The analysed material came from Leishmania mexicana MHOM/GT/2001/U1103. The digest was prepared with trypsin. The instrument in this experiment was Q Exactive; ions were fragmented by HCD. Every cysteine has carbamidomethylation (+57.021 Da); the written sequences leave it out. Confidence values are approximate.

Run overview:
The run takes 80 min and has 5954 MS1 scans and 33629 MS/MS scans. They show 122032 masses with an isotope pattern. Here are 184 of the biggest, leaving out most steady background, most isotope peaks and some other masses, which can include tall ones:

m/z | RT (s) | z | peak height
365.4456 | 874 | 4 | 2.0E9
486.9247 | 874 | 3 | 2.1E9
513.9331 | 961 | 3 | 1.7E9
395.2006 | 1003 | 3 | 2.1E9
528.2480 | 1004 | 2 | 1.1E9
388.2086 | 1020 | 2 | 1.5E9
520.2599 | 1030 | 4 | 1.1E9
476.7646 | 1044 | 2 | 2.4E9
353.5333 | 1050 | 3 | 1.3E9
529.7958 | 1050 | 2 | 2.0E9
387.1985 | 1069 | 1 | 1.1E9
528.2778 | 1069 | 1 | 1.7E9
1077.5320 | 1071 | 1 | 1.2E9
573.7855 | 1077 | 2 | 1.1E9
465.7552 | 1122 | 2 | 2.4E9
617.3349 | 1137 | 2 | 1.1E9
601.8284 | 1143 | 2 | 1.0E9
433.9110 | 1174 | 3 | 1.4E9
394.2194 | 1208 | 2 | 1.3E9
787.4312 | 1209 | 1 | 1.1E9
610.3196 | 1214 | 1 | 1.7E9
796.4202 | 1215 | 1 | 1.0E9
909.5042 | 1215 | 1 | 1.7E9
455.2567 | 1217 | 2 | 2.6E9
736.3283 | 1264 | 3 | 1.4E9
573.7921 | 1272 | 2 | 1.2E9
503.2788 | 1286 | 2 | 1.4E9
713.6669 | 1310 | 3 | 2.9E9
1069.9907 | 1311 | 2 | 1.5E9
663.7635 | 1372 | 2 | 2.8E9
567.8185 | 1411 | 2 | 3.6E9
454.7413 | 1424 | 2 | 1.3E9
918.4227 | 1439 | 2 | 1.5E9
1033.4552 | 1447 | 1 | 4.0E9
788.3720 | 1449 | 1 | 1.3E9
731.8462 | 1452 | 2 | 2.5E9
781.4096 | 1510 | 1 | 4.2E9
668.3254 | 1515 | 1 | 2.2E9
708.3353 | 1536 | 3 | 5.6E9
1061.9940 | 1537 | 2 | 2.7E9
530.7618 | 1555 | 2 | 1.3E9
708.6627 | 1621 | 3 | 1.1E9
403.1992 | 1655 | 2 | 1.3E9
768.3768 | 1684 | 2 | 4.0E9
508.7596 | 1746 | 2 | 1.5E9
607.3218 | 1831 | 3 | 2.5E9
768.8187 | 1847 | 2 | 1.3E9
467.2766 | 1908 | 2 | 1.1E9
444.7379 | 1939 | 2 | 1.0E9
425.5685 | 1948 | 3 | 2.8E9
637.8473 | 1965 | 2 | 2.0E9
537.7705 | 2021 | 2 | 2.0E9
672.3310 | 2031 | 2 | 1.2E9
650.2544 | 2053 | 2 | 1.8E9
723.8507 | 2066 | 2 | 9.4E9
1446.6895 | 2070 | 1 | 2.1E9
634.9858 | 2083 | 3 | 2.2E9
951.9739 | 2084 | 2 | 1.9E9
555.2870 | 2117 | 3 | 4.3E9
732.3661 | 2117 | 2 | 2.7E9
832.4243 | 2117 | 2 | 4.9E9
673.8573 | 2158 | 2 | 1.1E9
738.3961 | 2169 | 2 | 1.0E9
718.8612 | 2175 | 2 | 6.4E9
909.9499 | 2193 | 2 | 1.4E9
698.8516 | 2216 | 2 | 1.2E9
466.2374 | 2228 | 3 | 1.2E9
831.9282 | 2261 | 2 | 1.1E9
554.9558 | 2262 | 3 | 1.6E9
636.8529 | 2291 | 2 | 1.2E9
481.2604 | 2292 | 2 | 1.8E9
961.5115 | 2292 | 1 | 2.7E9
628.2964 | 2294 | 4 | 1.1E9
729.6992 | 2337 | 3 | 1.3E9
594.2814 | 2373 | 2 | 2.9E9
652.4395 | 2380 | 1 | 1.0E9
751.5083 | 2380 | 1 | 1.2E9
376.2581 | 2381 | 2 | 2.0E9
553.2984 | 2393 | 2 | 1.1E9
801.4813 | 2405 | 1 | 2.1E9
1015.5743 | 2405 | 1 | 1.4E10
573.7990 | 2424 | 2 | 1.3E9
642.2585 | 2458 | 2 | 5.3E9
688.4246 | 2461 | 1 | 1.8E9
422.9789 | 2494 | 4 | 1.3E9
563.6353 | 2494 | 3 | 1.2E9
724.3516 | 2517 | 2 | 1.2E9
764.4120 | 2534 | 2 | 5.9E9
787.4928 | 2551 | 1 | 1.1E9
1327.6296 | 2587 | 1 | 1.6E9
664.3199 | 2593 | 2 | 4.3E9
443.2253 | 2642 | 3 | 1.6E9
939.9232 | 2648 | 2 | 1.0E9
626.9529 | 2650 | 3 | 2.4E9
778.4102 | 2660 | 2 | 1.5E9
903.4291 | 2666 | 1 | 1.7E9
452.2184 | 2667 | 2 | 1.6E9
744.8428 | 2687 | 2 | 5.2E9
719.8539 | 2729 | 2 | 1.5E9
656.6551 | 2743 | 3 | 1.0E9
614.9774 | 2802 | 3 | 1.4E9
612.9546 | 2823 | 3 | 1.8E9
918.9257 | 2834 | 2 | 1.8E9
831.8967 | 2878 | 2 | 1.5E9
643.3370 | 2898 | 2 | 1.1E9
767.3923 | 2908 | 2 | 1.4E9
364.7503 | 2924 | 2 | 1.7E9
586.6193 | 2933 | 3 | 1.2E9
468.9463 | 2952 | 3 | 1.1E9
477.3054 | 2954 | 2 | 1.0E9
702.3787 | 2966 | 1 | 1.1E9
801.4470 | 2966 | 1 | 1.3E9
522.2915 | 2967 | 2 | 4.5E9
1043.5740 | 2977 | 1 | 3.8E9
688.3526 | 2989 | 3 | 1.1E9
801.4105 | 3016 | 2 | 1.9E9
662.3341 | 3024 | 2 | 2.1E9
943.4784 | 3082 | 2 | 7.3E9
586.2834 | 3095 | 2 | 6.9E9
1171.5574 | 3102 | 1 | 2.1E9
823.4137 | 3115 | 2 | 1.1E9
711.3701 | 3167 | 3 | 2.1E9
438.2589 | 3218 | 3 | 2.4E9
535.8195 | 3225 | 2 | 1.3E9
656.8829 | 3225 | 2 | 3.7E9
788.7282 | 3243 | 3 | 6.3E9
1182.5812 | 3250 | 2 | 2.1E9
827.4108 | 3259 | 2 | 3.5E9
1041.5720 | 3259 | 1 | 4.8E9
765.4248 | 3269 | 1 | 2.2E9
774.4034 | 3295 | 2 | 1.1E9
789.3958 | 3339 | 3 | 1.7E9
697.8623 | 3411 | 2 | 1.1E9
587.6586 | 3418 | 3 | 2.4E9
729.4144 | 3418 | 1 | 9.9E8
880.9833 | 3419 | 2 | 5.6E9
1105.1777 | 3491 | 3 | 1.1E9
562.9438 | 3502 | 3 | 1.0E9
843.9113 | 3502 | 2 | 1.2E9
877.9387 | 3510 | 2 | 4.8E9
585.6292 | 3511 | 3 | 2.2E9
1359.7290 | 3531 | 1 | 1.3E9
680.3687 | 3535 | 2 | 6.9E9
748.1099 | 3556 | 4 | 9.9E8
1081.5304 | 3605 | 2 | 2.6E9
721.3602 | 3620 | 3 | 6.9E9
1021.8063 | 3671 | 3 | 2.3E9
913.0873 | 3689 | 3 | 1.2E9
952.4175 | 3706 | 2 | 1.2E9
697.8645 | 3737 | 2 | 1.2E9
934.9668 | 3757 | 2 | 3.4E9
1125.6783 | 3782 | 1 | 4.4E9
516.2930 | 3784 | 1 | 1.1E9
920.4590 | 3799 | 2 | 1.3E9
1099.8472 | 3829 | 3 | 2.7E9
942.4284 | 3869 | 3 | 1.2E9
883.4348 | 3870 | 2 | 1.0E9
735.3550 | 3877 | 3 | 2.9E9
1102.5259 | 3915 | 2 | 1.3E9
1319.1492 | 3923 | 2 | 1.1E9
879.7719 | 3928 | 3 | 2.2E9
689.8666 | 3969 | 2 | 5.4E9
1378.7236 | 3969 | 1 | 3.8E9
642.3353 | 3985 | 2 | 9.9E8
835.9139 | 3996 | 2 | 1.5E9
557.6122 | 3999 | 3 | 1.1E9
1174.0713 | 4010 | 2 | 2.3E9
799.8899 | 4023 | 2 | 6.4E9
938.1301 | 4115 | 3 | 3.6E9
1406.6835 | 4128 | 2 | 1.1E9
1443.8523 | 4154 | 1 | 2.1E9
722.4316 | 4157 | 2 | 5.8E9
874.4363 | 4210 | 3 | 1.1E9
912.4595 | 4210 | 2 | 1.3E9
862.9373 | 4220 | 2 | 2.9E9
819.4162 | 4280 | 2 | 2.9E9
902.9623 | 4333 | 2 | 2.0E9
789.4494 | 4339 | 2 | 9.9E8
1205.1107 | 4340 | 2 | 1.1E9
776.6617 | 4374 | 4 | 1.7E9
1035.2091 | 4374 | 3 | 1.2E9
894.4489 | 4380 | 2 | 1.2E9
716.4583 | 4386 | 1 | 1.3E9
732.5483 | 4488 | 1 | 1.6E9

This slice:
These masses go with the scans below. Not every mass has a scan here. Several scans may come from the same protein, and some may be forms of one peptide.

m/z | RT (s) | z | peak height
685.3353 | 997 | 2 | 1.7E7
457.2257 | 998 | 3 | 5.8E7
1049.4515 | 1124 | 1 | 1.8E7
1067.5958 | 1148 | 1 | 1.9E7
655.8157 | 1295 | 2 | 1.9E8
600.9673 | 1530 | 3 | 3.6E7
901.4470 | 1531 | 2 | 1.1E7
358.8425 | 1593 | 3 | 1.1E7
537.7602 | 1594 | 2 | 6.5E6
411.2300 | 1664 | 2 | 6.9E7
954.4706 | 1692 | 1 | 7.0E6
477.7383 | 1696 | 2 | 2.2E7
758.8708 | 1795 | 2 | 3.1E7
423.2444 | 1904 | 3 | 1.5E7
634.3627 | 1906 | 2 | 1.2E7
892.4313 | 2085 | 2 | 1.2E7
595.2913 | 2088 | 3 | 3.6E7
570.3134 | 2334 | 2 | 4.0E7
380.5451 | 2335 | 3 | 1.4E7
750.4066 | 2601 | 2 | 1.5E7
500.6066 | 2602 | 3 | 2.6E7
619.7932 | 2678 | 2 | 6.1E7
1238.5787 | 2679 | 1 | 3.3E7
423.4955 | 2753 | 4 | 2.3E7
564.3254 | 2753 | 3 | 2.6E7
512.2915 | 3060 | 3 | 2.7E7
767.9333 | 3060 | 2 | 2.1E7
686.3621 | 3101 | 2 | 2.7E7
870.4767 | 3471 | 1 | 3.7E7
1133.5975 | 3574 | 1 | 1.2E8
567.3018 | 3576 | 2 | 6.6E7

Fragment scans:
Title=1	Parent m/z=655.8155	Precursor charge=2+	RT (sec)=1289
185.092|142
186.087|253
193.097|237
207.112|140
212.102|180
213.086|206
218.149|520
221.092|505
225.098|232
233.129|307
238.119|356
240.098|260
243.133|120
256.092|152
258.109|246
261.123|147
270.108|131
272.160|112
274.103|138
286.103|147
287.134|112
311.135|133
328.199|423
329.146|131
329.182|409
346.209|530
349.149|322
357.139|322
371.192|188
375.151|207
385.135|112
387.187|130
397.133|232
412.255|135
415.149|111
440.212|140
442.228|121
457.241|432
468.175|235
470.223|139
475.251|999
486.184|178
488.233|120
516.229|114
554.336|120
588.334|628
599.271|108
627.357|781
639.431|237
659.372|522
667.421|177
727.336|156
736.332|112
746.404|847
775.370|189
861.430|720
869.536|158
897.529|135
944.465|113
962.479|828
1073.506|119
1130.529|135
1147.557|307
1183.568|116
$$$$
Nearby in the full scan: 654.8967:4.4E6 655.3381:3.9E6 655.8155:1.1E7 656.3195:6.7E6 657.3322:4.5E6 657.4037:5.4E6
Annotated peaks: 218.149 (y2+ +AK), 346.209 (y3+ +Q), 475.251 (y4+ +E), 588.334 (y5+ +I), 659.372 (y6+ +A), 746.404 (y7+ +S), 861.430 (y8+ +D), 962.479 (y9+ +T), 1147.557 (y11+ +GQ), 221.092 (b2+ +YG), 349.149 (b3+ +Q), 328.199 (y3-H2O+), 329.182 (y3-NH3+), 457.241 (y4-H2O+), 944.465 (y9-H2O+), 1073.506 (y10-NH3+), 1130.529 (y11-NH3+), 193.097 (a2+), 186.087 (int(GQ)), 240.098 (int(EQ-H2O)), 243.133 (int(IE)), 256.092 (int(DSA-H2O)), 258.109 (int(EQ)), 272.160 (int(SAI)), 274.103 (int(DSA)), 287.134 (int(GQT)), 311.135 (int(EQA-H2O)), 329.146 (int(EQA)), 371.192 (int(IEQ)), 375.151 (int(TDSA)), 387.187 (int(DSAI)), 442.228 (int(AIEQ))
Shortlist:
1) YGQTDSAIEQAK, probability 0.99
Source protein: Uncharacterized protein (LMXM_31_1910, E9B2W9)

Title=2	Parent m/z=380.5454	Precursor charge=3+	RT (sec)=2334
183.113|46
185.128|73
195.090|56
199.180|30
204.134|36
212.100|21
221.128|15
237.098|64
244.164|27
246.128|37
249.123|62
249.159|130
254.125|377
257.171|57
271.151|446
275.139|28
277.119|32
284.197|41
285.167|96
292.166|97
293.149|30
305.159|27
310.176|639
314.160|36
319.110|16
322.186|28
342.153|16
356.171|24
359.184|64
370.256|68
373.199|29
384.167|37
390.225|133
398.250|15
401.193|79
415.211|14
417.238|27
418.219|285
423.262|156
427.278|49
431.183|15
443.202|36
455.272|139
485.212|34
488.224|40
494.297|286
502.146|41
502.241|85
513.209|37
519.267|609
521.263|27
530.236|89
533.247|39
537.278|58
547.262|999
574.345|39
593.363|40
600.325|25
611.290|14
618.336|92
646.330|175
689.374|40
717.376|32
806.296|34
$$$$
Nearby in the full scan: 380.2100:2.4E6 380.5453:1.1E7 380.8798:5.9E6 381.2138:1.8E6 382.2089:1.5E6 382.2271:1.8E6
Annotated peaks: 310.176 (y2+ +YK), 423.262 (y3+ +L), 494.297 (y4+ +A), 593.363 (y5+ +V), 271.151 (b2+ +NR), 418.219 (b3+ +F), 547.262 (b4+ +E), 646.330 (b5+ +V), 359.184 (b6++ +A), 292.166 (y2-H2O+), 293.149 (y2-NH3+), 254.125 (b2-NH3+), 401.193 (b3-NH3+), 530.236 (b4-NH3+), 390.225 (a3+), 519.267 (a4+), 618.336 (a5+), 185.128 (int(AL)), 249.123 (int(FE-CO)), 277.119 (int(FE)), 284.197 (int(VAL))
Shortlist:
1) NRFEVALYK, probability 0.99
Source protein: Uncharacterized protein (LMXM_31_1910, E9B2W9)
Probable second peptide in the scan: RGAIGFNTFR/3 at m/z 380.21, with 285.167 (b3+), 322.186 (y2+), 398.250 (b4+), 455.272 (b5+), 537.278 (y4+)

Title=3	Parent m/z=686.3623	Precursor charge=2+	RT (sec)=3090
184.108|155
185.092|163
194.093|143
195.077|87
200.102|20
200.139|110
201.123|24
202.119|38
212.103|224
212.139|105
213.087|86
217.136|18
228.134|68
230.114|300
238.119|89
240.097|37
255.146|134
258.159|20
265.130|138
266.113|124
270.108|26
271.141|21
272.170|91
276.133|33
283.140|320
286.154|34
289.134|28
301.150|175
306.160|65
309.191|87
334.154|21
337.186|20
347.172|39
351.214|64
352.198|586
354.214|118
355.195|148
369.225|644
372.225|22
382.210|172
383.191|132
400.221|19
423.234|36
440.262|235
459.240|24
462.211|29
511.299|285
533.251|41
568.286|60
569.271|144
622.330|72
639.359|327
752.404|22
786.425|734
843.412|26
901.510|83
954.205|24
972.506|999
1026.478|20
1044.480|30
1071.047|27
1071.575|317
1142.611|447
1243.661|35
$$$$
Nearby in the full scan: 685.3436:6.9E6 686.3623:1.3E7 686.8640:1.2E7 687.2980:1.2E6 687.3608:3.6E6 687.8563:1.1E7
Annotated peaks: 272.170 (y2+ +PR), 369.225 (y3+ +P), 440.262 (y4+ +A), 511.299 (y5+ +A), 639.359 (y6+ +Q), 786.425 (y7+ +F), 972.506 (y8+ +W), 1071.575 (y9+ +V), 1142.611 (y10+ +A), 1243.661 (y11+ +T), 622.330 (y11++), 230.114 (b2+ +QT), 301.150 (b3+ +A), 400.221 (b4+ +V), 255.146 (y2-NH3+), 351.214 (y3-H2O+), 352.198 (y3-NH3+), 423.234 (y4-NH3+), 212.103 (b2-H2O+), 213.087 (b2-NH3+), 283.140 (b3-H2O+), 382.210 (b4-H2O+), 383.191 (b4-NH3+), 568.286 (b5-H2O+), 569.271 (b5-NH3+), 843.412 (b7-H2O+), 202.119 (a2+), 372.225 (a4+), 200.102 (int(QA)), 258.159 (int(VW-CO)), 271.141 (int(QAA)), 276.133 (int(FQ)), 286.154 (int(VW)), 306.160 (int(WF-CO)), 334.154 (int(WF)), 337.186 (int(AAPP)), 347.172 (int(FQA)), 462.211 (int(WFQ)), 533.251 (int(WFQA))
Shortlist:
1) QTAVWFQAAPPR, probability 0.99
Source protein: Uncharacterized protein (LMXM_31_1910, E9B2W9)

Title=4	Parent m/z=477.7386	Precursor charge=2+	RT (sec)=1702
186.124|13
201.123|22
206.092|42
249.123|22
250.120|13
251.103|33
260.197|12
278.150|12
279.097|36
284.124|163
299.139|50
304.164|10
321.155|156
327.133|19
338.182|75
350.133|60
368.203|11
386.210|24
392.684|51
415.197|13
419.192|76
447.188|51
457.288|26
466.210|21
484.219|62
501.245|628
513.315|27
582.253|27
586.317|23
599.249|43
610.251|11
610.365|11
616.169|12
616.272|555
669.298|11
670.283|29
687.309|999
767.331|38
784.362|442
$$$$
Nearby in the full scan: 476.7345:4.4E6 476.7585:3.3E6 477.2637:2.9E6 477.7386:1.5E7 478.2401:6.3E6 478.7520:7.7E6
Annotated peaks: 338.182 (y2+ +YR), 501.245 (y3+ +Y), 616.272 (y4+ +D), 687.309 (y5+ +A), 784.362 (y6+ +P), 392.684 (y6++), 321.155 (y2-NH3+), 484.219 (y3-NH3+), 599.249 (y4-NH3+), 669.298 (y5-H2O+), 670.283 (y5-NH3+), 767.331 (y6-NH3+), 251.103 (int(DY-CO)), 279.097 (int(DY)), 284.124 (int(PAD)), 299.139 (int(YY-CO)), 327.133 (int(YY)), 350.133 (int(ADY)), 447.188 (int(PADY)), 610.251 (int(PADYY))
Shortlist:
1) AVPADYYR, probability 0.99
Source protein: Uncharacterized protein (LMXM_31_1910, E9B2W9)

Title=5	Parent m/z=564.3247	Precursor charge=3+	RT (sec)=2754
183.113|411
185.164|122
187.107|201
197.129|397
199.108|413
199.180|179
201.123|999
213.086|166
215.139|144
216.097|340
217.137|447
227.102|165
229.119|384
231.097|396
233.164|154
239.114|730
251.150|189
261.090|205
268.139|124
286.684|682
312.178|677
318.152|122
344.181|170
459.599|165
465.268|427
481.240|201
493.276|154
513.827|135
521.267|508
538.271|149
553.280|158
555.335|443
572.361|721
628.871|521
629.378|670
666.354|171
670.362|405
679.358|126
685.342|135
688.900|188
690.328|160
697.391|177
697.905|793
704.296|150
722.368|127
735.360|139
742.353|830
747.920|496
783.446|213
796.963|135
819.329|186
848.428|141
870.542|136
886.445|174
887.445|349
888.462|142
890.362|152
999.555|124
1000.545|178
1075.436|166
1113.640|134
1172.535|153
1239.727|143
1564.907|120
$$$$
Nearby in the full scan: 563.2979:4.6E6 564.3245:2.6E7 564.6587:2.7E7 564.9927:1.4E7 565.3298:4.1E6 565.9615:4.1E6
Annotated peaks: 572.361 (y4+), 286.684 (y4++), 513.827 (y8++), 628.871 (y10++ +TE), 697.391 (y11++ +H), 465.268 (y11+++), 747.920 (y12++ +T), 197.129 (b2+ +VP), 555.335 (y4-NH3+), 670.362 (y5-NH3+), 783.446 (y6-NH3+), 1239.727 (y10-NH3+), 344.181 (int(TEL)), 481.240 (int(HTEL)), 629.378 (y10++ isotope)
Shortlist:
1) VPTHTELLLDLQRR, probability 0.90
Source protein: Uncharacterized protein (LMXM_31_1910, E9B2W9)

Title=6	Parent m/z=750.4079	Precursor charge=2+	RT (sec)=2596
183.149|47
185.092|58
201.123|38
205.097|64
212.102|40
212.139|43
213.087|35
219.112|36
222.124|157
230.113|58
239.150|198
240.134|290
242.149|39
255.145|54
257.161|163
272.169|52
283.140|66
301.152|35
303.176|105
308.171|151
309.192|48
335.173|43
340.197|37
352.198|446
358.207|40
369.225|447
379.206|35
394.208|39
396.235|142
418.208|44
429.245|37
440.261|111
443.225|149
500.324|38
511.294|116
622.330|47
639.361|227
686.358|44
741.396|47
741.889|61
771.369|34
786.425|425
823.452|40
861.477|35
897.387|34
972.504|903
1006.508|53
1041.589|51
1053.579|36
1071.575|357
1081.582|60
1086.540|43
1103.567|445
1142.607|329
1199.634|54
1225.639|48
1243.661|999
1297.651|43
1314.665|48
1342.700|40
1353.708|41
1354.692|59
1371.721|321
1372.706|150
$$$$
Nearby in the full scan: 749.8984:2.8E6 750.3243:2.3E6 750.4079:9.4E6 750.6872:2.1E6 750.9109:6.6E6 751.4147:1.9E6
Against scan 3, this peptide measures about 128.09 Da heavier. The peaks in common include that scan's y5+, y6+, y7+, y8+, y9+, y10+, y11+ and y11++. Shifted by that mass: scan 3's b2+ to 358.207 (b3+ here), b3+ to 429.245 (b4+ here).
Annotated peaks: 272.169 (y2+ +PR), 369.225 (y3+ +P), 440.261 (y4+ +A), 511.294 (y5+ +A), 639.361 (y6+ +Q), 786.425 (y7+ +F), 972.504 (y8+ +W), 1071.575 (y9+ +V), 1142.607 (y10+ +A), 1243.661 (y11+ +T), 622.330 (y11++), 1371.721 (y12+ +Q), 686.358 (y12++), 257.161 (b2+ +KQ), 358.207 (b3+ +T), 429.245 (b4+ +A), 861.477 (b7+ +VWF), 255.145 (y2-NH3+), 352.198 (y3-NH3+), 1225.639 (y11-H2O+), 1353.708 (y12-H2O+), 1354.692 (y12-NH3+), 239.150 (b2-H2O+), 240.134 (b2-NH3+), 340.197 (b3-H2O+), 741.396 (prec-H2O++), 741.889 (prec-NH3++), 212.102 (int(QT-H2O)), 230.113 (int(QT)), 283.140 (int(QTA-H2O)), 301.152 (int(QTA)), 418.208 (int(FQAA))
Shortlist:
1) KQTAVWFQAAPPR, probability 0.99
Source protein: Uncharacterized protein (LMXM_31_1910, E9B2W9)

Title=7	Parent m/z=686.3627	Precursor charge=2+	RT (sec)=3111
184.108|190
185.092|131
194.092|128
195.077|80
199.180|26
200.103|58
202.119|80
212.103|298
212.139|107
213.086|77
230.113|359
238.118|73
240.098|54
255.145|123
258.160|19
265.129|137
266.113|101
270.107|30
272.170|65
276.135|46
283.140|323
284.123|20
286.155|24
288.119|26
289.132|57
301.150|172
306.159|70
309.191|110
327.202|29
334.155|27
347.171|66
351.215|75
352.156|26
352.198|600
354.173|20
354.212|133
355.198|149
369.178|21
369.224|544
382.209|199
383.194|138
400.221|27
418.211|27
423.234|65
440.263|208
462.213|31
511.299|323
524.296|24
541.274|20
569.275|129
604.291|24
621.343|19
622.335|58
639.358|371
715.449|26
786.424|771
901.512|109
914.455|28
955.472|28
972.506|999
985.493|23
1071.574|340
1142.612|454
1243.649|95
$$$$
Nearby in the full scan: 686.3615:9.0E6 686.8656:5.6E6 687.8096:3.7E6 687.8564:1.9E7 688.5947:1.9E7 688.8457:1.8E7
The same precursor as scan 3 and at about the same time. Recurring here: that scan's y5+, y6+, y7+, y8+, y9+, y10+, y11+ and y11++.
Annotated peaks: 272.170 (y2+ +PR), 369.224 (y3+ +P), 440.263 (y4+ +A), 511.299 (y5+ +A), 639.358 (y6+ +Q), 786.424 (y7+ +F), 972.506 (y8+ +W), 1071.574 (y9+ +V), 1142.612 (y10+ +A), 1243.649 (y11+ +T), 622.335 (y11++), 230.113 (b2+ +QT), 301.150 (b3+ +A), 400.221 (b4+ +V), 255.145 (y2-NH3+), 351.215 (y3-H2O+), 352.198 (y3-NH3+), 423.234 (y4-NH3+), 955.472 (y8-NH3+), 212.103 (b2-H2O+), 213.086 (b2-NH3+), 283.140 (b3-H2O+), 284.123 (b3-NH3+), 382.209 (b4-H2O+), 383.194 (b4-NH3+), 569.275 (b5-NH3+), 914.455 (b8-H2O+), 985.493 (b9-H2O+), 202.119 (a2+), 200.103 (int(QA)), 258.160 (int(VW-CO)), 276.135 (int(FQ)), 286.155 (int(VW)), 306.159 (int(WF-CO)), 334.155 (int(WF)), 347.171 (int(FQA)), 418.211 (int(FQAA)), 462.213 (int(WFQ))
Shortlist:
1) QTAVWFQAAPPR, probability 0.99
Source protein: Uncharacterized protein (LMXM_31_1910, E9B2W9)

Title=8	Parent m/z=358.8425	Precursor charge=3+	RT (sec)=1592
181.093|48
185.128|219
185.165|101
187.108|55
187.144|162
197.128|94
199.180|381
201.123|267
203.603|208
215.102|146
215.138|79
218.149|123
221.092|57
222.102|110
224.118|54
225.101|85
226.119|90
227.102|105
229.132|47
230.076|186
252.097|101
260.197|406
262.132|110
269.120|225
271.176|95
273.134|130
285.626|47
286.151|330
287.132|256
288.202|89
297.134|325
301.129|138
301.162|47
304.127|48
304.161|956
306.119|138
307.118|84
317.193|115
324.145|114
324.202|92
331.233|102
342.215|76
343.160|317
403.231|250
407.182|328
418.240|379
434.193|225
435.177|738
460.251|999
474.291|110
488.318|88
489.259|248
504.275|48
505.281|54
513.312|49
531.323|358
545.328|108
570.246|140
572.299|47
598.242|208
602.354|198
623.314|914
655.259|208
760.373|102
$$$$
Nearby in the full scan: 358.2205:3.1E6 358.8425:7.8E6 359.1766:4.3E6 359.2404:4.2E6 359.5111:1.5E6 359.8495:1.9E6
Annotated peaks: 304.161 (y2+ +ER), 403.231 (y3+ +V), 460.251 (y4+ +G), 623.314 (y5+ +Y), 760.373 (y6+ +H), 286.151 (y2-H2O+), 287.132 (y2-NH3+), 297.134 (b2-H2O+), 434.193 (b3-H2O+), 435.177 (b3-NH3+), 598.242 (b4-NH3+), 655.259 (b5-NH3+), 221.092 (int(YG)), 273.134 (int(HY-CO)), 301.129 (int(HY)), 324.145 (int(WH))
Shortlist:
1) QWHYGVER, probability 0.99
Source protein: Uncharacterized protein (LMXM_31_1910, E9B2W9)

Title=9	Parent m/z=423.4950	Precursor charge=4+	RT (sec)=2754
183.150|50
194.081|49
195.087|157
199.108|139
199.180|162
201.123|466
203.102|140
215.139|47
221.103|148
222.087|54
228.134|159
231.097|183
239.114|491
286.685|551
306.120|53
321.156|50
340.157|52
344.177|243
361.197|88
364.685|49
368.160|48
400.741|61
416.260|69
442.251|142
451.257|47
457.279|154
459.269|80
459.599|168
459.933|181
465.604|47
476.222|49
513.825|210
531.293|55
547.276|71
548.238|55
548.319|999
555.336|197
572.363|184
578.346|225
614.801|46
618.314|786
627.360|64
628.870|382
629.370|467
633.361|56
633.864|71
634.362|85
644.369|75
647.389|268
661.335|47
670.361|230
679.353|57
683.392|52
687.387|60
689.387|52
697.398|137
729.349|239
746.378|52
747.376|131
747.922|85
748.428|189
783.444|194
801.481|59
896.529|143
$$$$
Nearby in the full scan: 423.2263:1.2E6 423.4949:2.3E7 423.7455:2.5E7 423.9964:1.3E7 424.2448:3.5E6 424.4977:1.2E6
The same neutral mass as scan 5, in a different charge state and at about the same time. Shared peaks include scan 5's y4+, y4++, y8++, y10++, y11++ and y12++.
Annotated peaks: 572.363 (y4+), 286.685 (y4++), 687.387 (y5+ +D), 400.741 (y6++ +L), 457.279 (y7++ +L), 513.825 (y8++ +L), 578.346 (y9++ +E), 628.870 (y10++ +T), 697.398 (y11++ +H), 747.922 (y12++ +T), 531.293 (y13+++ +P), 442.251 (y3-NH3+), 555.336 (y4-NH3+), 670.361 (y5-NH3+), 783.444 (y6-NH3+), 896.529 (y7-NH3+), 629.370 (y10++ isotope)
Shortlist:
1) VPTHTELLLDLQRR, probability 0.99
Source protein: Uncharacterized protein (LMXM_31_1910, E9B2W9)

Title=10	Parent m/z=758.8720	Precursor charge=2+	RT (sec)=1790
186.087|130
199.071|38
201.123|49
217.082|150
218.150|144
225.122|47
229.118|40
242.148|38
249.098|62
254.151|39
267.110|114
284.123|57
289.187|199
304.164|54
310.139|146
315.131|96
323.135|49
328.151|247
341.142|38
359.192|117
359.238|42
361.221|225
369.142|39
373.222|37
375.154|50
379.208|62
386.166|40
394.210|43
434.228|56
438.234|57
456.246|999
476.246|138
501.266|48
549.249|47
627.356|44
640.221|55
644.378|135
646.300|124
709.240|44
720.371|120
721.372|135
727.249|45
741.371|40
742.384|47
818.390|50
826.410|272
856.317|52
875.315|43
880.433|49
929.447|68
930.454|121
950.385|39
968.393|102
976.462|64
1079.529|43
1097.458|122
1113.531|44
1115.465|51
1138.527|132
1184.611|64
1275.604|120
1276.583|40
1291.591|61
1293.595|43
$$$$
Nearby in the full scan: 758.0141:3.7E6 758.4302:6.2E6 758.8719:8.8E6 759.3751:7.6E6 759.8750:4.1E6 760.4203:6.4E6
Annotated peaks: 218.150 (y2+ +AK), 289.187 (y3+ +A), 880.433 (y8+), 1138.527 (y10+ +EE), 242.148 (b2+ +LQ), 379.208 (b3+ +H), 968.393 (b8+), 1115.465 (b9+ +F), 201.123 (y2-NH3+), 225.122 (b2-NH3+), 950.385 (b8-H2O+), 1097.458 (b9-H2O+)
Shortlist:
1) LQHEEDESFIAAK, probability 0.99
Source protein: Uncharacterized protein (LMXM_31_1910, E9B2W9)

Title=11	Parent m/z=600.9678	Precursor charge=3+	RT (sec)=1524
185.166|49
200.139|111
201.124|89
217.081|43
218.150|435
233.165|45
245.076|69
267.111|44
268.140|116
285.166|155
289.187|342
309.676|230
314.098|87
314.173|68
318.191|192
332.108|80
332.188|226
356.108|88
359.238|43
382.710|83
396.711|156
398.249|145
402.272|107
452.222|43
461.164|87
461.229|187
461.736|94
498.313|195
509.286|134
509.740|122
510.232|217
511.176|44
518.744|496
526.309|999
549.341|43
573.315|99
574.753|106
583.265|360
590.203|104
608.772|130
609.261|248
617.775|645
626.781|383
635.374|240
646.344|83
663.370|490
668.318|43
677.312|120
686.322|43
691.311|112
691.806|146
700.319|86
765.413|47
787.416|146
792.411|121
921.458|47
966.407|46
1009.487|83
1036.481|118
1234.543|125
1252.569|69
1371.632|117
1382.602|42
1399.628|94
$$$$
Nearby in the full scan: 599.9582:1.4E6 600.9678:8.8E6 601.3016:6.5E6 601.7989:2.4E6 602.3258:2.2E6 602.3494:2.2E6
Relative to scan 10, the neutral mass is about 284.15 Da heavier. Recurring here: that scan's y2+ and y3+. Shifted by that mass: that scan's b2+ to 526.309 (b4+ here), b3+ to 663.370 (b5+ here), b8+ to 1252.569 (b10+ here), b9+ to 1399.628 (b11+ here).
Annotated peaks: 218.150 (y2+ +AK), 289.187 (y3+ +A), 402.272 (y4+ +I), 549.341 (y5+ +F), 765.413 (y7+ +ES), 1009.487 (y9+ +ED), 285.166 (b2+ +QR), 398.249 (b3+ +L), 526.309 (b4+ +Q), 663.370 (b5+ +H), 332.188 (b5++), 792.411 (b6+ +E), 396.711 (b6++), 921.458 (b7+ +E), 461.229 (b7++), 1036.481 (b8+ +D), 518.744 (b8++), 583.265 (b9++ +E), 1252.569 (b10+ +S), 626.781 (b10++), 1399.628 (b11+ +F), 700.319 (b11++), 200.139 (y2-H2O+), 201.124 (y2-NH3+), 268.140 (b2-NH3+), 509.286 (b4-NH3+), 646.344 (b5-NH3+), 452.222 (b7-H2O++), 509.740 (b8-H2O++), 510.232 (b8-NH3++), 574.753 (b9-NH3++), 1234.543 (b10-H2O+), 617.775 (b10-H2O++), 1382.602 (b11-NH3+), 691.311 (b11-H2O++), 691.806 (b11-NH3++), 498.313 (a4+), 635.374 (a5+), 1371.632 (a11+), 217.081 (int(ES)), 245.076 (int(ED)), 267.111 (int(HE)), 314.098 (int(DES-H2O)), 332.108 (int(DES)), 511.176 (int(HEED))
Shortlist:
1) QRLQHEEDESFIAAK, probability 0.99
Source protein: Uncharacterized protein (LMXM_31_1910, E9B2W9)

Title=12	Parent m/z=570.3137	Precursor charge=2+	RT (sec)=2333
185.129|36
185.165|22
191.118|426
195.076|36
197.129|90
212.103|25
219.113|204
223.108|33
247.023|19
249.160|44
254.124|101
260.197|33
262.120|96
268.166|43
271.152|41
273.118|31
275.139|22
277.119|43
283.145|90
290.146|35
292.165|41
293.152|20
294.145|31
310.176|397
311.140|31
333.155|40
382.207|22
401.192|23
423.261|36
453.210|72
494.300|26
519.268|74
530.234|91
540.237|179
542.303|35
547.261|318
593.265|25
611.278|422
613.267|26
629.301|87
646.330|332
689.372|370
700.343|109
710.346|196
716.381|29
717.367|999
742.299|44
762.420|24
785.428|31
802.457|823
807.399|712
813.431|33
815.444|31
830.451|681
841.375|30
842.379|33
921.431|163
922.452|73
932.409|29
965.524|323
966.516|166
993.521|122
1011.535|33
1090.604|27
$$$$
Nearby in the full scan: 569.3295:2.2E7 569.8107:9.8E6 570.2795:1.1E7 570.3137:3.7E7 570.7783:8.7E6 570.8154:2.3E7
The same neutral mass as scan 2, in a different charge state and at about the same time. Recurring here: scan 2's b2+, b4+, b5+, y2+, y3+ and y4+.
Annotated peaks: 310.176 (y2+ +YK), 423.261 (y3+ +L), 494.300 (y4+ +A), 271.152 (b2+ +NR), 547.261 (b4+ +FE), 646.330 (b5+ +V), 717.367 (b6+ +A), 830.451 (b7+ +L), 993.521 (b8+ +Y), 292.165 (y2-H2O+), 293.152 (y2-NH3+), 254.124 (b2-NH3+), 401.192 (b3-NH3+), 530.234 (b4-NH3+), 629.301 (b5-NH3+), 700.343 (b6-NH3+), 813.431 (b7-NH3+), 519.268 (a4+), 689.372 (a6+), 802.457 (a7+), 965.524 (a8+)
Shortlist:
1) NRFEVALYK, probability 0.99
Source protein: Uncharacterized protein (LMXM_31_1910, E9B2W9)
Probable second peptide in the scan: AFNPVASYDR/2 at m/z 570.28, with 219.113 (b2+), 290.146 (y2+), 333.155 (b3+), 453.210 (y3+), 540.237 (y4+), 611.278 (y5+), 710.346 (y6+), 807.399 (y7+)

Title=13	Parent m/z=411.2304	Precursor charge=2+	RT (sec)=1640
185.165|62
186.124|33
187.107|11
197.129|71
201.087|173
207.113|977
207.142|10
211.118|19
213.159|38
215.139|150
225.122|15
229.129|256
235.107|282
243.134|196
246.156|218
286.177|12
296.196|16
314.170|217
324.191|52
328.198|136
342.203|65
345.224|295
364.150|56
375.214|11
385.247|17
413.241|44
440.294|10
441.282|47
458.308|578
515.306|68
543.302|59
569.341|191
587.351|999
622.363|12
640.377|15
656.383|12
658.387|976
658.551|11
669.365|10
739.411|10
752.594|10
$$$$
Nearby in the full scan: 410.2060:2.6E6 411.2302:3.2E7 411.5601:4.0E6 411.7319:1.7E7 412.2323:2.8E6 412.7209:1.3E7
Annotated peaks: 246.156 (y2+ +AR), 345.224 (y3+ +V), 458.308 (y4+ +L), 587.351 (y5+ +E), 658.387 (y6+ +A), 235.107 (b2+ +YA), 364.150 (b3+ +E), 229.129 (y2-NH3+), 328.198 (y3-NH3+), 440.294 (y4-H2O+), 441.282 (y4-NH3+), 569.341 (y5-H2O+), 640.377 (y6-H2O+), 207.113 (a2+), 185.165 (int(LV-CO)), 201.087 (int(AE)), 213.159 (int(LV)), 215.139 (int(EL-CO)), 225.122 (int(EL-H2O)), 243.134 (int(EL)), 314.170 (int(AEL)), 324.191 (int(ELV-H2O)), 342.203 (int(ELV)), 413.241 (int(AELV))
Shortlist:
1) YAELVAR, probability 0.99
Source protein: Uncharacterized protein (LMXM_31_1910, E9B2W9)

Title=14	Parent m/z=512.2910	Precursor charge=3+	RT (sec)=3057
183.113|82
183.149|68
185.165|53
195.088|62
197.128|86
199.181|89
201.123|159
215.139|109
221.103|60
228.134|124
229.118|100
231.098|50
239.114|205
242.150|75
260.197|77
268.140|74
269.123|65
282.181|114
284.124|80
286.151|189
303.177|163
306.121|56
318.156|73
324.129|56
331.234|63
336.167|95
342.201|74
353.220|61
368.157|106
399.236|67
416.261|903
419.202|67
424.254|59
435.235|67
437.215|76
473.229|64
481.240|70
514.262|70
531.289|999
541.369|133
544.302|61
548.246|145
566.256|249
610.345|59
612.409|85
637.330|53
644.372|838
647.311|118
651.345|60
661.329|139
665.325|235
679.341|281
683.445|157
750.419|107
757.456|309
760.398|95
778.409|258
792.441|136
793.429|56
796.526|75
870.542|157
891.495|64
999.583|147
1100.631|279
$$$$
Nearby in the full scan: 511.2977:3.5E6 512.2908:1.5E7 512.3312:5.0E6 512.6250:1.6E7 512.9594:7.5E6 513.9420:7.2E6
Annotated peaks: 303.177 (y2+ +QR), 416.261 (y3+ +L), 531.289 (y4+ +D), 644.372 (y5+ +L), 757.456 (y6+ +L), 870.542 (y7+ +L), 999.583 (y8+ +E), 1100.631 (y9+ +T), 197.128 (b2+ +VP), 435.235 (b4+ +TH), 665.325 (b6+ +TE), 778.409 (b7+ +L), 891.495 (b8+ +L), 286.151 (y2-NH3+), 399.236 (y3-NH3+), 514.262 (y4-NH3+), 610.345 (y10-H2O++), 647.311 (b6-H2O+), 760.398 (b7-H2O+), 637.330 (a6+), 750.419 (a7+), 201.123 (int(LD-CO)), 221.103 (int(TH-H2O)), 229.118 (int(LD)), 231.098 (int(TE)), 239.114 (int(TH)), 242.150 (int(LQ)), 318.156 (int(PTH-H2O)), 336.167 (int(PTH)), 342.201 (int(LLD)), 368.157 (int(HTE)), 437.215 (int(PTHT)), 481.240 (int(HTEL)), 566.256 (int(PTHTE)), 679.341 (int(PTHTEL))
Shortlist:
1) VPTHTELLLDLQR, probability 0.99
Source protein: Uncharacterized protein (LMXM_31_1910, E9B2W9)

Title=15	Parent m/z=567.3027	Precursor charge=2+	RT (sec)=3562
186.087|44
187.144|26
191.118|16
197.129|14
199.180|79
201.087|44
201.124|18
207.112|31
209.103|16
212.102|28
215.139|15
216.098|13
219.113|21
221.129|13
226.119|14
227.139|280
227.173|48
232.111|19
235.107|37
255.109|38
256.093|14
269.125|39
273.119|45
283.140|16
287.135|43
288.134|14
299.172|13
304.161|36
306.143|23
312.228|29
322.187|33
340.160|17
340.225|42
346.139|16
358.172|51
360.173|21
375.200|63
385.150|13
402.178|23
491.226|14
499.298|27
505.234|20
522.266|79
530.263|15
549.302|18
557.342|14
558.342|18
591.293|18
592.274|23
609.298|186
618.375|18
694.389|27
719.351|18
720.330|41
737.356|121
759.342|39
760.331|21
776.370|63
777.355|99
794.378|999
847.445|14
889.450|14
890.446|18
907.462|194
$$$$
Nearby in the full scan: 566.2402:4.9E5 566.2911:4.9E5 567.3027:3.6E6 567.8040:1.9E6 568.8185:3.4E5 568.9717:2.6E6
Annotated peaks: 304.161 (y2+ +ER), 375.200 (y3+ +A), 522.266 (y4+ +F), 609.298 (y5+ +S), 737.356 (y6+ +Q), 794.378 (y7+ +G), 907.462 (y8+ +I), 227.139 (b2+ +[Acetyl]-AL), 340.225 (b3+ +I), 287.135 (y2-NH3+), 358.172 (y3-NH3+), 591.293 (y5-H2O+), 592.274 (y5-NH3+), 719.351 (y6-H2O+), 720.330 (y6-NH3+), 360.173 (y6-H2O++), 776.370 (y7-H2O+), 777.355 (y7-NH3+), 889.450 (y8-H2O+), 312.228 (a3+), 186.087 (int(GQ)), 191.118 (int(FA-CO)), 199.180 (int(LI-CO)), 201.087 (int(AE)), 207.112 (int(SF-CO)), 216.098 (int(QS)), 219.113 (int(FA)), 227.173 (int(LI)), 235.107 (int(SF)), 255.109 (int(GQS-H2O)), 273.119 (int(GQS)), 288.134 (int(SFA-H2O)), 299.172 (int(IGQ)), 306.143 (int(SFA))
Shortlist:
1) [Acetyl]-ALIGQSFAER, probability 0.99
Source protein: Uncharacterized protein (LMXM_31_1910, E9B2W9)

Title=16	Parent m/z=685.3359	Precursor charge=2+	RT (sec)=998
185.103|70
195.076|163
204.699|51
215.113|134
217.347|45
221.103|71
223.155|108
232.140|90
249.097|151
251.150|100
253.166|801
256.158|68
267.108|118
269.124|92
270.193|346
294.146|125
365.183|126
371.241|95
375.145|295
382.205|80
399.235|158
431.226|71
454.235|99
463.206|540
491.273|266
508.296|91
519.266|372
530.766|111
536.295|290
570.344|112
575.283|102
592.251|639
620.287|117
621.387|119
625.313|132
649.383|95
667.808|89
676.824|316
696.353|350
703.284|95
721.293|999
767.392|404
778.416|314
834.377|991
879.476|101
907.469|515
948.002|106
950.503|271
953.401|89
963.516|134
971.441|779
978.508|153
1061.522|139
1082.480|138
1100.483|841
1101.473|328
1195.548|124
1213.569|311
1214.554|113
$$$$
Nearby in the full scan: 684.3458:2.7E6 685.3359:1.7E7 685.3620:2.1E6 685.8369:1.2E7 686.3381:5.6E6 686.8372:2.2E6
Annotated peaks: 232.140 (y2+ +GR), 463.206 (y4+ +AC), 592.251 (y5+ +E), 721.293 (y6+ +E), 834.377 (y7+ +I), 971.441 (y8+ +H), 1100.483 (y9+ +E), 270.193 (b2+ +LR), 399.235 (b3+ +E), 536.295 (b4+ +H), 649.383 (b5+ +I), 778.416 (b6+ +E), 907.469 (b7+ +E), 454.235 (b7++), 978.508 (b8+ +A), 1195.548 (b10+ +CG), 215.113 (y2-NH3+), 375.145 (y3-NH3+), 703.284 (y6-H2O+), 1082.480 (y9-H2O+), 620.287 (y10-NH3++), 253.166 (b2-NH3+), 382.205 (b3-NH3+), 519.266 (b4-NH3+), 371.241 (a3+), 508.296 (a4+), 621.387 (a5+), 950.503 (a8+), 676.824 (prec-NH3++), 223.155 (int(HI-CO)), 249.097 (int(EH-H2O)), 251.150 (int(HI)), 267.108 (int(EH))
Shortlist:
1) LREHIEEACGR, probability 0.99
Source protein: Uncharacterized protein (LMXM_31_1910, E9B2W9)

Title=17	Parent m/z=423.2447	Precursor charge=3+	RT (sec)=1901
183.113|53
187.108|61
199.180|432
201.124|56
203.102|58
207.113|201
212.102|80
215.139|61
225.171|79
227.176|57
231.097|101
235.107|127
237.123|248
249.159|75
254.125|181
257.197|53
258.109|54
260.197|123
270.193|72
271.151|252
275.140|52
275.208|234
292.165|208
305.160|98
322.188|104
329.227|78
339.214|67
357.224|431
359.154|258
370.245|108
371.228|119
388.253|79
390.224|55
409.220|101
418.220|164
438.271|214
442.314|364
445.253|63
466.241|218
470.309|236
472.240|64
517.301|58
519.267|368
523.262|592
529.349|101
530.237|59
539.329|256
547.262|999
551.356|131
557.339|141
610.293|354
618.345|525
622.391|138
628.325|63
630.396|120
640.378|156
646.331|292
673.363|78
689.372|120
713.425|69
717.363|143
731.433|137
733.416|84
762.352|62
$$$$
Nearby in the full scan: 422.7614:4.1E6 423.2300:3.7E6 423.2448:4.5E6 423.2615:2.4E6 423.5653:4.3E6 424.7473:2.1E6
Relative to scan 2, this peptide measures about 128.10 Da heavier. Recurring here: scan 2's b2+, b3+, b4+ and b5+. Shifted by that mass: that scan's y2+ to 438.271 (y3+ here), y3+ to 551.356 (y4+ here), y4+ to 622.391 (y5+ here).
Annotated peaks: 275.208 (y2+ +KK), 438.271 (y3+ +Y), 551.356 (y4+ +L), 622.391 (y5+ +A), 271.151 (b2+ +NR), 418.220 (b3+ +F), 547.262 (b4+ +E), 646.331 (b5+ +V), 717.363 (b6+ +A), 257.197 (y2-H2O+), 254.125 (b2-NH3+), 530.237 (b4-NH3+), 628.325 (b5-H2O+), 390.224 (a3+), 519.267 (a4+), 689.372 (a6+)
Shortlist:
1) NRFEVALYKK, probability 0.99
Source protein: Uncharacterized protein (LMXM_31_1910, E9B2W9)
Probable second peptide in the scan: IITEQLK/2 at m/z 422.76, with 227.176 (b2+), 260.197 (y2+), 388.253 (y3+), 517.301 (y4+), 618.345 (y5+), 731.433 (y6+)

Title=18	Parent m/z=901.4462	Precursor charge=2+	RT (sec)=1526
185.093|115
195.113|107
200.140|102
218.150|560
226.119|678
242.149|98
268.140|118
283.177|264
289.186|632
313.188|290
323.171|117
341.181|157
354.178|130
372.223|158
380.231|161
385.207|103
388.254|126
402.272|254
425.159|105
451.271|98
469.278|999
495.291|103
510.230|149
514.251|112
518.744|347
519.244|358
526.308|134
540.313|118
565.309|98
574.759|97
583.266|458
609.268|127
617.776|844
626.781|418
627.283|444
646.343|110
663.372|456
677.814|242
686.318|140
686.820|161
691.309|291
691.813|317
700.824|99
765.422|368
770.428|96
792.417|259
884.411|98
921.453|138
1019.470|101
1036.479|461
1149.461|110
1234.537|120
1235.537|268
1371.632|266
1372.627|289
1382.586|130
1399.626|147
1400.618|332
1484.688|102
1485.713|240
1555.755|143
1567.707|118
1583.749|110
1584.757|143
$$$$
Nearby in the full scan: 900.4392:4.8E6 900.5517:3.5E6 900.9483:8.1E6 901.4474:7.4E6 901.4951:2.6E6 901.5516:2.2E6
Annotated peaks: 218.150 (y2+ +AK), 289.186 (y3+ +A), 402.272 (y4+ +I), 765.422 (y7+ +ESF), 526.308 (b4+), 663.372 (b5+ +H), 792.417 (b6+ +E), 921.453 (b7+ +E), 1036.479 (b8+ +D), 518.744 (b8++), 583.266 (b9++ +E), 626.781 (b10++ +S), 1399.626 (b11+ +F), 1583.749 (b13+ +IA), 200.140 (y2-H2O+), 268.140 (b2-NH3+), 646.343 (b5-NH3+), 510.230 (b8-NH3++), 574.759 (b9-NH3++), 1234.537 (b10-H2O+), 1235.537 (b10-NH3+), 617.776 (b10-H2O++), 1382.586 (b11-NH3+), 691.309 (b11-H2O++), 691.813 (b11-NH3++), 1371.632 (a11+), 1555.755 (a13+), 242.149 (int(LQ)), 519.244 (b8++ isotope), 627.283 (b10++ isotope), 1372.627 (a11+ isotope), 1400.618 (b11+ isotope), 1584.757 (b13+ isotope)
Shortlist:
1) QRLQHEEDESFIAAK as its M+1 isotope, probability 0.99
Source protein: Uncharacterized protein (LMXM_31_1910, E9B2W9)

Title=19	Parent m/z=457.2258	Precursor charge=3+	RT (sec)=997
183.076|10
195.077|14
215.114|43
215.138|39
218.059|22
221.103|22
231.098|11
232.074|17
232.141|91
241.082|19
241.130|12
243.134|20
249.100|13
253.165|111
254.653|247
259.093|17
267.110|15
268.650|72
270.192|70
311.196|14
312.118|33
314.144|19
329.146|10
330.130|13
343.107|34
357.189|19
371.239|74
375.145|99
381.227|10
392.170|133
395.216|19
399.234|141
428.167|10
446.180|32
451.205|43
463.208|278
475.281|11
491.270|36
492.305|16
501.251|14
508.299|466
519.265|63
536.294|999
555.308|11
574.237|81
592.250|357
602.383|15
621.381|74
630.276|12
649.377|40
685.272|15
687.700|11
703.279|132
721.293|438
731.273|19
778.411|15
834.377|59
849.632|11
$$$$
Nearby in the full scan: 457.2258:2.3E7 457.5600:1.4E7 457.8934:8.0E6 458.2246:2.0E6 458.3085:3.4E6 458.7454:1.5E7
Same neutral mass as scan 16, in a different charge state and at about the same time. The peaks in common include scan 16's b3+, b4+, b5+, y2+, y4+, y5+, y6+ and y7+.
Annotated peaks: 232.141 (y2+ +GR), 392.170 (y3+ +C), 463.208 (y4+ +A), 592.250 (y5+ +E), 721.293 (y6+ +E), 834.377 (y7+ +I), 270.192 (b2+ +LR), 399.234 (b3+ +E), 536.294 (b4+ +H), 268.650 (b4++), 649.377 (b5+ +I), 215.114 (y2-NH3+), 375.145 (y3-NH3+), 446.180 (y4-NH3+), 574.237 (y5-H2O+), 703.279 (y6-H2O+), 253.165 (b2-NH3+), 381.227 (b3-H2O+), 519.265 (b4-NH3+), 371.239 (a3+), 508.299 (a4+), 621.381 (a5+), 215.138 (int(IE-CO)), 218.059 (int(CG)), 231.098 (int(EE-CO)), 232.074 (int(AC)), 241.082 (int(EE-H2O)), 243.134 (int(IE)), 249.100 (int(EH-H2O)), 259.093 (int(EE)), 267.110 (int(EH)), 312.118 (int(EEA-H2O)), 330.130 (int(EEA))
Shortlist:
1) LREHIEEACGR, probability 0.99
Source protein: Uncharacterized protein (LMXM_31_1910, E9B2W9)

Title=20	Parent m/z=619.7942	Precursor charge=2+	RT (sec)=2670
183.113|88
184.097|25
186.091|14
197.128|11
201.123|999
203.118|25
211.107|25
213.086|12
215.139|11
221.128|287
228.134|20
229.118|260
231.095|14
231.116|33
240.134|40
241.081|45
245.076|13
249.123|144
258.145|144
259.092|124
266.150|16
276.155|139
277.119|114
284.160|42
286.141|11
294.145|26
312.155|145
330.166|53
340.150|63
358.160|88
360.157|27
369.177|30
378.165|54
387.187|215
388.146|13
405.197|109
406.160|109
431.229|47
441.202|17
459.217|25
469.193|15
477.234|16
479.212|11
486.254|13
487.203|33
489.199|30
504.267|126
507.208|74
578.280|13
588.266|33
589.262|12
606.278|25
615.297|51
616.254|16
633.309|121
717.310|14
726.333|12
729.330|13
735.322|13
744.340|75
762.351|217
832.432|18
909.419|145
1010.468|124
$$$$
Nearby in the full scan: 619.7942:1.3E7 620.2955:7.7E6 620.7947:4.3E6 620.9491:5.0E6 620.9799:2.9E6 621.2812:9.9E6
Annotated peaks: 276.155 (y2+ +EK), 405.197 (y3+ +E), 504.267 (y4+ +V), 633.309 (y5+ +E), 762.351 (y6+ +E), 909.419 (y7+ +F), 1010.468 (y8+ +T), 229.118 (b2+ +DL), 330.166 (b3+ +T), 477.234 (b4+ +F), 606.278 (b5+ +E), 735.322 (b6+ +E), 258.145 (y2-H2O+), 387.187 (y3-H2O+), 486.254 (y4-H2O+), 615.297 (y5-H2O+), 744.340 (y6-H2O+), 211.107 (b2-H2O+), 312.155 (b3-H2O+), 588.266 (b5-H2O+), 717.310 (b6-H2O+), 201.123 (a2+), 578.280 (a5+), 197.128 (int(LT-H2O)), 215.139 (int(LT)), 221.128 (int(TF-CO)), 231.095 (int(EE-CO)), 241.081 (int(EE-H2O)), 249.123 (int(TF)), 259.092 (int(EE)), 277.119 (int(FE)), 340.150 (int(EEV-H2O)), 358.160 (int(EEV)), 360.157 (int(TFE-H2O)), 378.165 (int(TFE)), 406.160 (int(FEE)), 487.203 (int(EEVE)), 507.208 (int(TFEE))
Shortlist:
1) DLTFEEVEEK, probability 0.99
Source protein: Uncharacterized protein (LMXM_31_1910, E9B2W9)

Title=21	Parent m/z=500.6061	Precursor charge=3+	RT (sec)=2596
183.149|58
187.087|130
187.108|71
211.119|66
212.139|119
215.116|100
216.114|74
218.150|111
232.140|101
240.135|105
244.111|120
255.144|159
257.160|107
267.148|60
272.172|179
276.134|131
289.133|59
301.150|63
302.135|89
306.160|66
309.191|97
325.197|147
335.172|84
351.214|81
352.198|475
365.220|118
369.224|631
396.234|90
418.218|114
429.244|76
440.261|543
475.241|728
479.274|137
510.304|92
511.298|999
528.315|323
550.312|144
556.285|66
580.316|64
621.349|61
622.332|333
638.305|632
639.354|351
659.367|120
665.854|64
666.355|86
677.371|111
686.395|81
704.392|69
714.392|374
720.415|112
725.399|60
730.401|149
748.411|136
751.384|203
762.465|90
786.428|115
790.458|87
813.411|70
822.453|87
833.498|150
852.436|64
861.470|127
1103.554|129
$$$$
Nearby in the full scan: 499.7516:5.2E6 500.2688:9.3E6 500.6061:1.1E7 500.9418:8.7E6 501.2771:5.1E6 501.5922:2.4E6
The same neutral mass as scan 6, in a different charge state and at about the same time. Recurring here: scan 6's b7+, y2+, y3+, y4+, y5+, y6+, y7+ and y11++.
Annotated peaks: 272.172 (y2+ +PR), 369.224 (y3+ +P), 440.261 (y4+ +A), 511.298 (y5+ +A), 639.354 (y6+ +Q), 786.428 (y7+ +F), 622.332 (y11++), 257.160 (b2+ +KQ), 429.244 (b4+ +TA), 528.315 (b5+ +V), 714.392 (b6+ +W), 861.470 (b7+ +F), 255.144 (y2-NH3+), 351.214 (y3-H2O+), 352.198 (y3-NH3+), 240.135 (b2-NH3+), 510.304 (b5-H2O+), 686.395 (a6+), 276.134 (int(FQ)), 301.150 (int(QTA))
Shortlist:
1) KQTAVWFQAAPPR, probability 0.90
Source protein: Uncharacterized protein (LMXM_31_1910, E9B2W9)

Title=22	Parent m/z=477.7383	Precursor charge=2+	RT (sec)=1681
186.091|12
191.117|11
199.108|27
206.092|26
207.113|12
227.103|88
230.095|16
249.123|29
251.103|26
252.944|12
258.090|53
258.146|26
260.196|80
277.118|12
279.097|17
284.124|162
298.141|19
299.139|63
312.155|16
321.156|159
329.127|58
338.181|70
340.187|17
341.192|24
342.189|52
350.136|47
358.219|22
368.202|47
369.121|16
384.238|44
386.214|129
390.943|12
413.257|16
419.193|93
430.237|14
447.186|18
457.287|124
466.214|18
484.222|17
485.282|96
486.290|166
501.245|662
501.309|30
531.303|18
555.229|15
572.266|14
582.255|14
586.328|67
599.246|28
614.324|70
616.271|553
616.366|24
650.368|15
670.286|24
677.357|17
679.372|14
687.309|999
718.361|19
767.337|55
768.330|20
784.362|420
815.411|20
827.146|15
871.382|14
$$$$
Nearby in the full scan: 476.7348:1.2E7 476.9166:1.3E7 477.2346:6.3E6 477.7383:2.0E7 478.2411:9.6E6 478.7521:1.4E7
The same precursor as scan 4 and at about the same time. The peaks in common include that scan's y2+, y3+, y4+, y5+ and y6+.
Annotated peaks: 338.181 (y2+ +YR), 501.245 (y3+ +Y), 616.271 (y4+ +D), 687.309 (y5+ +A), 784.362 (y6+ +P), 321.156 (y2-NH3+), 484.222 (y3-NH3+), 599.246 (y4-NH3+), 670.286 (y5-NH3+), 767.337 (y6-NH3+), 251.103 (int(DY-CO)), 279.097 (int(DY)), 284.124 (int(PAD)), 350.136 (int(ADY)), 447.186 (int(PADY))
Shortlist:
1) AVPADYYR, probability 0.99
Source protein: Uncharacterized protein (LMXM_31_1910, E9B2W9)
Probable second peptide in the scan: RAGTVEPCAPELK/3 at m/z 476.58, with 260.196 (y2+), 386.214 (b4+), 485.282 (b5+), 486.290 (y4+), 614.324 (b6+)

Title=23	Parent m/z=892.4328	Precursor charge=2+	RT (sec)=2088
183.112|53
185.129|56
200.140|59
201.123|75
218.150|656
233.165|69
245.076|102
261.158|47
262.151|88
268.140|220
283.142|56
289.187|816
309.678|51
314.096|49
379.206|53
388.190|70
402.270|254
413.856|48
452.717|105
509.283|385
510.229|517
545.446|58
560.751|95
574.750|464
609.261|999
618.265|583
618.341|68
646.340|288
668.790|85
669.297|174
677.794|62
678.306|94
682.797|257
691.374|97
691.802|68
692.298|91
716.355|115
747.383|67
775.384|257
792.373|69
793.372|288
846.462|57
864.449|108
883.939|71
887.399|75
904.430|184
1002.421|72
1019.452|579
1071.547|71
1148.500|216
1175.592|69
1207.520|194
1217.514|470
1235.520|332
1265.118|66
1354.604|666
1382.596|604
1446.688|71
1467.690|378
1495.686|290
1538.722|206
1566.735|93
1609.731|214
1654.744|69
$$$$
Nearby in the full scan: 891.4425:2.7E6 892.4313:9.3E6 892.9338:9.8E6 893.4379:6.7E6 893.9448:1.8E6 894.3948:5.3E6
Against scan 11, this peptide measures about 17.03 Da lighter. Recurring here: that scan's y2+, y3+ and y4+. Moved by the same mass: scan 11's b2+ to 268.140, b4+ to 509.283, b5+ to 646.340, b6+ to 775.384, b7+ to 904.430.
Annotated peaks: 218.150 (y2+ +AK), 289.187 (y3+ +A), 402.270 (y4+ +I), 268.140 (b2+ +[Gln->pyro-Glu]-QR), 509.283 (b4+ +LQ), 646.340 (b5+ +H), 775.384 (b6+ +E), 904.430 (b7+ +E), 452.717 (b7++), 1019.452 (b8+ +D), 510.229 (b8++), 1148.500 (b9+ +E), 574.750 (b9++), 1235.520 (b10+ +S), 618.265 (b10++), 1382.596 (b11+ +F), 691.802 (b11++), 1495.686 (b12+ +I), 200.140 (y2-H2O+), 201.123 (y2-NH3+), 887.399 (b7-NH3+), 1002.421 (b8-NH3+), 1217.514 (b10-H2O+), 609.261 (b10-H2O++), 682.797 (b11-H2O++), 1354.604 (a11+), 1467.690 (a12+), 185.129 (int(IA)), 233.165 (int(FI-CO)), 245.076 (int(ED)), 261.158 (int(FI)), 379.206 (int(LQH)), 692.298 (b11++ isotope)
Shortlist:
1) [Gln->pyro-Glu]-QRLQHEEDESFIAAK, probability 0.99
Source protein: Uncharacterized protein (LMXM_31_1910, E9B2W9)

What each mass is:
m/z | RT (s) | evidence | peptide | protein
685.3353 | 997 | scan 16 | LREHIEEACGR | Uncharacterized protein (E9B2W9)
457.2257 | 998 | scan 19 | LREHIEEACGR | Uncharacterized protein (E9B2W9)
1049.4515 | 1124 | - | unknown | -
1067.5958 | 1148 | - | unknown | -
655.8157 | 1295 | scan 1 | YGQTDSAIEQAK | Uncharacterized protein (E9B2W9)
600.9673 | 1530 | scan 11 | QRLQHEEDESFIAAK | Uncharacterized protein (E9B2W9)
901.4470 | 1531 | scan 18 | QRLQHEEDESFIAAK as its M+1 isotope | Uncharacterized protein (E9B2W9)
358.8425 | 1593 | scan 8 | QWHYGVER | Uncharacterized protein (E9B2W9)
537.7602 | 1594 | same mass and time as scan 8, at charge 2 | QWHYGVER | Uncharacterized protein (E9B2W9)
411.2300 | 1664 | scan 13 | YAELVAR | Uncharacterized protein (E9B2W9)
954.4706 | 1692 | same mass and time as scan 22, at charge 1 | AVPADYYR | Uncharacterized protein (E9B2W9)
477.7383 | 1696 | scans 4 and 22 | AVPADYYR | Uncharacterized protein (E9B2W9)
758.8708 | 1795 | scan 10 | LQHEEDESFIAAK | Uncharacterized protein (E9B2W9)
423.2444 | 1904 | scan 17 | NRFEVALYKK | Uncharacterized protein (E9B2W9)
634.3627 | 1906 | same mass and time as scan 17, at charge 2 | NRFEVALYKK | Uncharacterized protein (E9B2W9)
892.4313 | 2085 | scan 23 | [Gln->pyro-Glu]-QRLQHEEDESFIAAK | Uncharacterized protein (E9B2W9)
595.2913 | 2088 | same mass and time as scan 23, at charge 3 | [Gln->pyro-Glu]-QRLQHEEDESFIAAK | Uncharacterized protein (E9B2W9)
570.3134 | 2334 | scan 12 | NRFEVALYK | Uncharacterized protein (E9B2W9)
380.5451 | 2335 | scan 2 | NRFEVALYK | Uncharacterized protein (E9B2W9)
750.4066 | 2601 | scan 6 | KQTAVWFQAAPPR | Uncharacterized protein (E9B2W9)
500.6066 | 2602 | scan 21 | KQTAVWFQAAPPR | Uncharacterized protein (E9B2W9)
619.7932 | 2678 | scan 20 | DLTFEEVEEK | Uncharacterized protein (E9B2W9)
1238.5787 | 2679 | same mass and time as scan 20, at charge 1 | DLTFEEVEEK | Uncharacterized protein (E9B2W9)
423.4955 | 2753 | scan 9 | VPTHTELLLDLQRR | Uncharacterized protein (E9B2W9)
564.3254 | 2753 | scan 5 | VPTHTELLLDLQRR | Uncharacterized protein (E9B2W9)
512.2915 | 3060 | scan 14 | VPTHTELLLDLQR | Uncharacterized protein (E9B2W9)
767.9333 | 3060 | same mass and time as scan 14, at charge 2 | VPTHTELLLDLQR | Uncharacterized protein (E9B2W9)
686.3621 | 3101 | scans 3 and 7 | QTAVWFQAAPPR | Uncharacterized protein (E9B2W9)
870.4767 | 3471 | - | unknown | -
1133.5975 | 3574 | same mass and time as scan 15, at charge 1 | [Acetyl]-ALIGQSFAER | Uncharacterized protein (E9B2W9)
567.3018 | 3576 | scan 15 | [Acetyl]-ALIGQSFAER | Uncharacterized protein (E9B2W9)

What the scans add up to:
- Scans 1, 2, 3, 4, 5, 6, 7, 8, 9, 10, 11, 12, 13, 14, 15, 16, 17, 18, 19, 20, 21, 22 and 23: 15 peptides of Uncharacterized protein (LMXM_31_1910, E9B2W9). These scans cover residues 2-32, 74-95, 125-132, 134-144, 164-178, 184-191 and 198-219 of its 734 residues.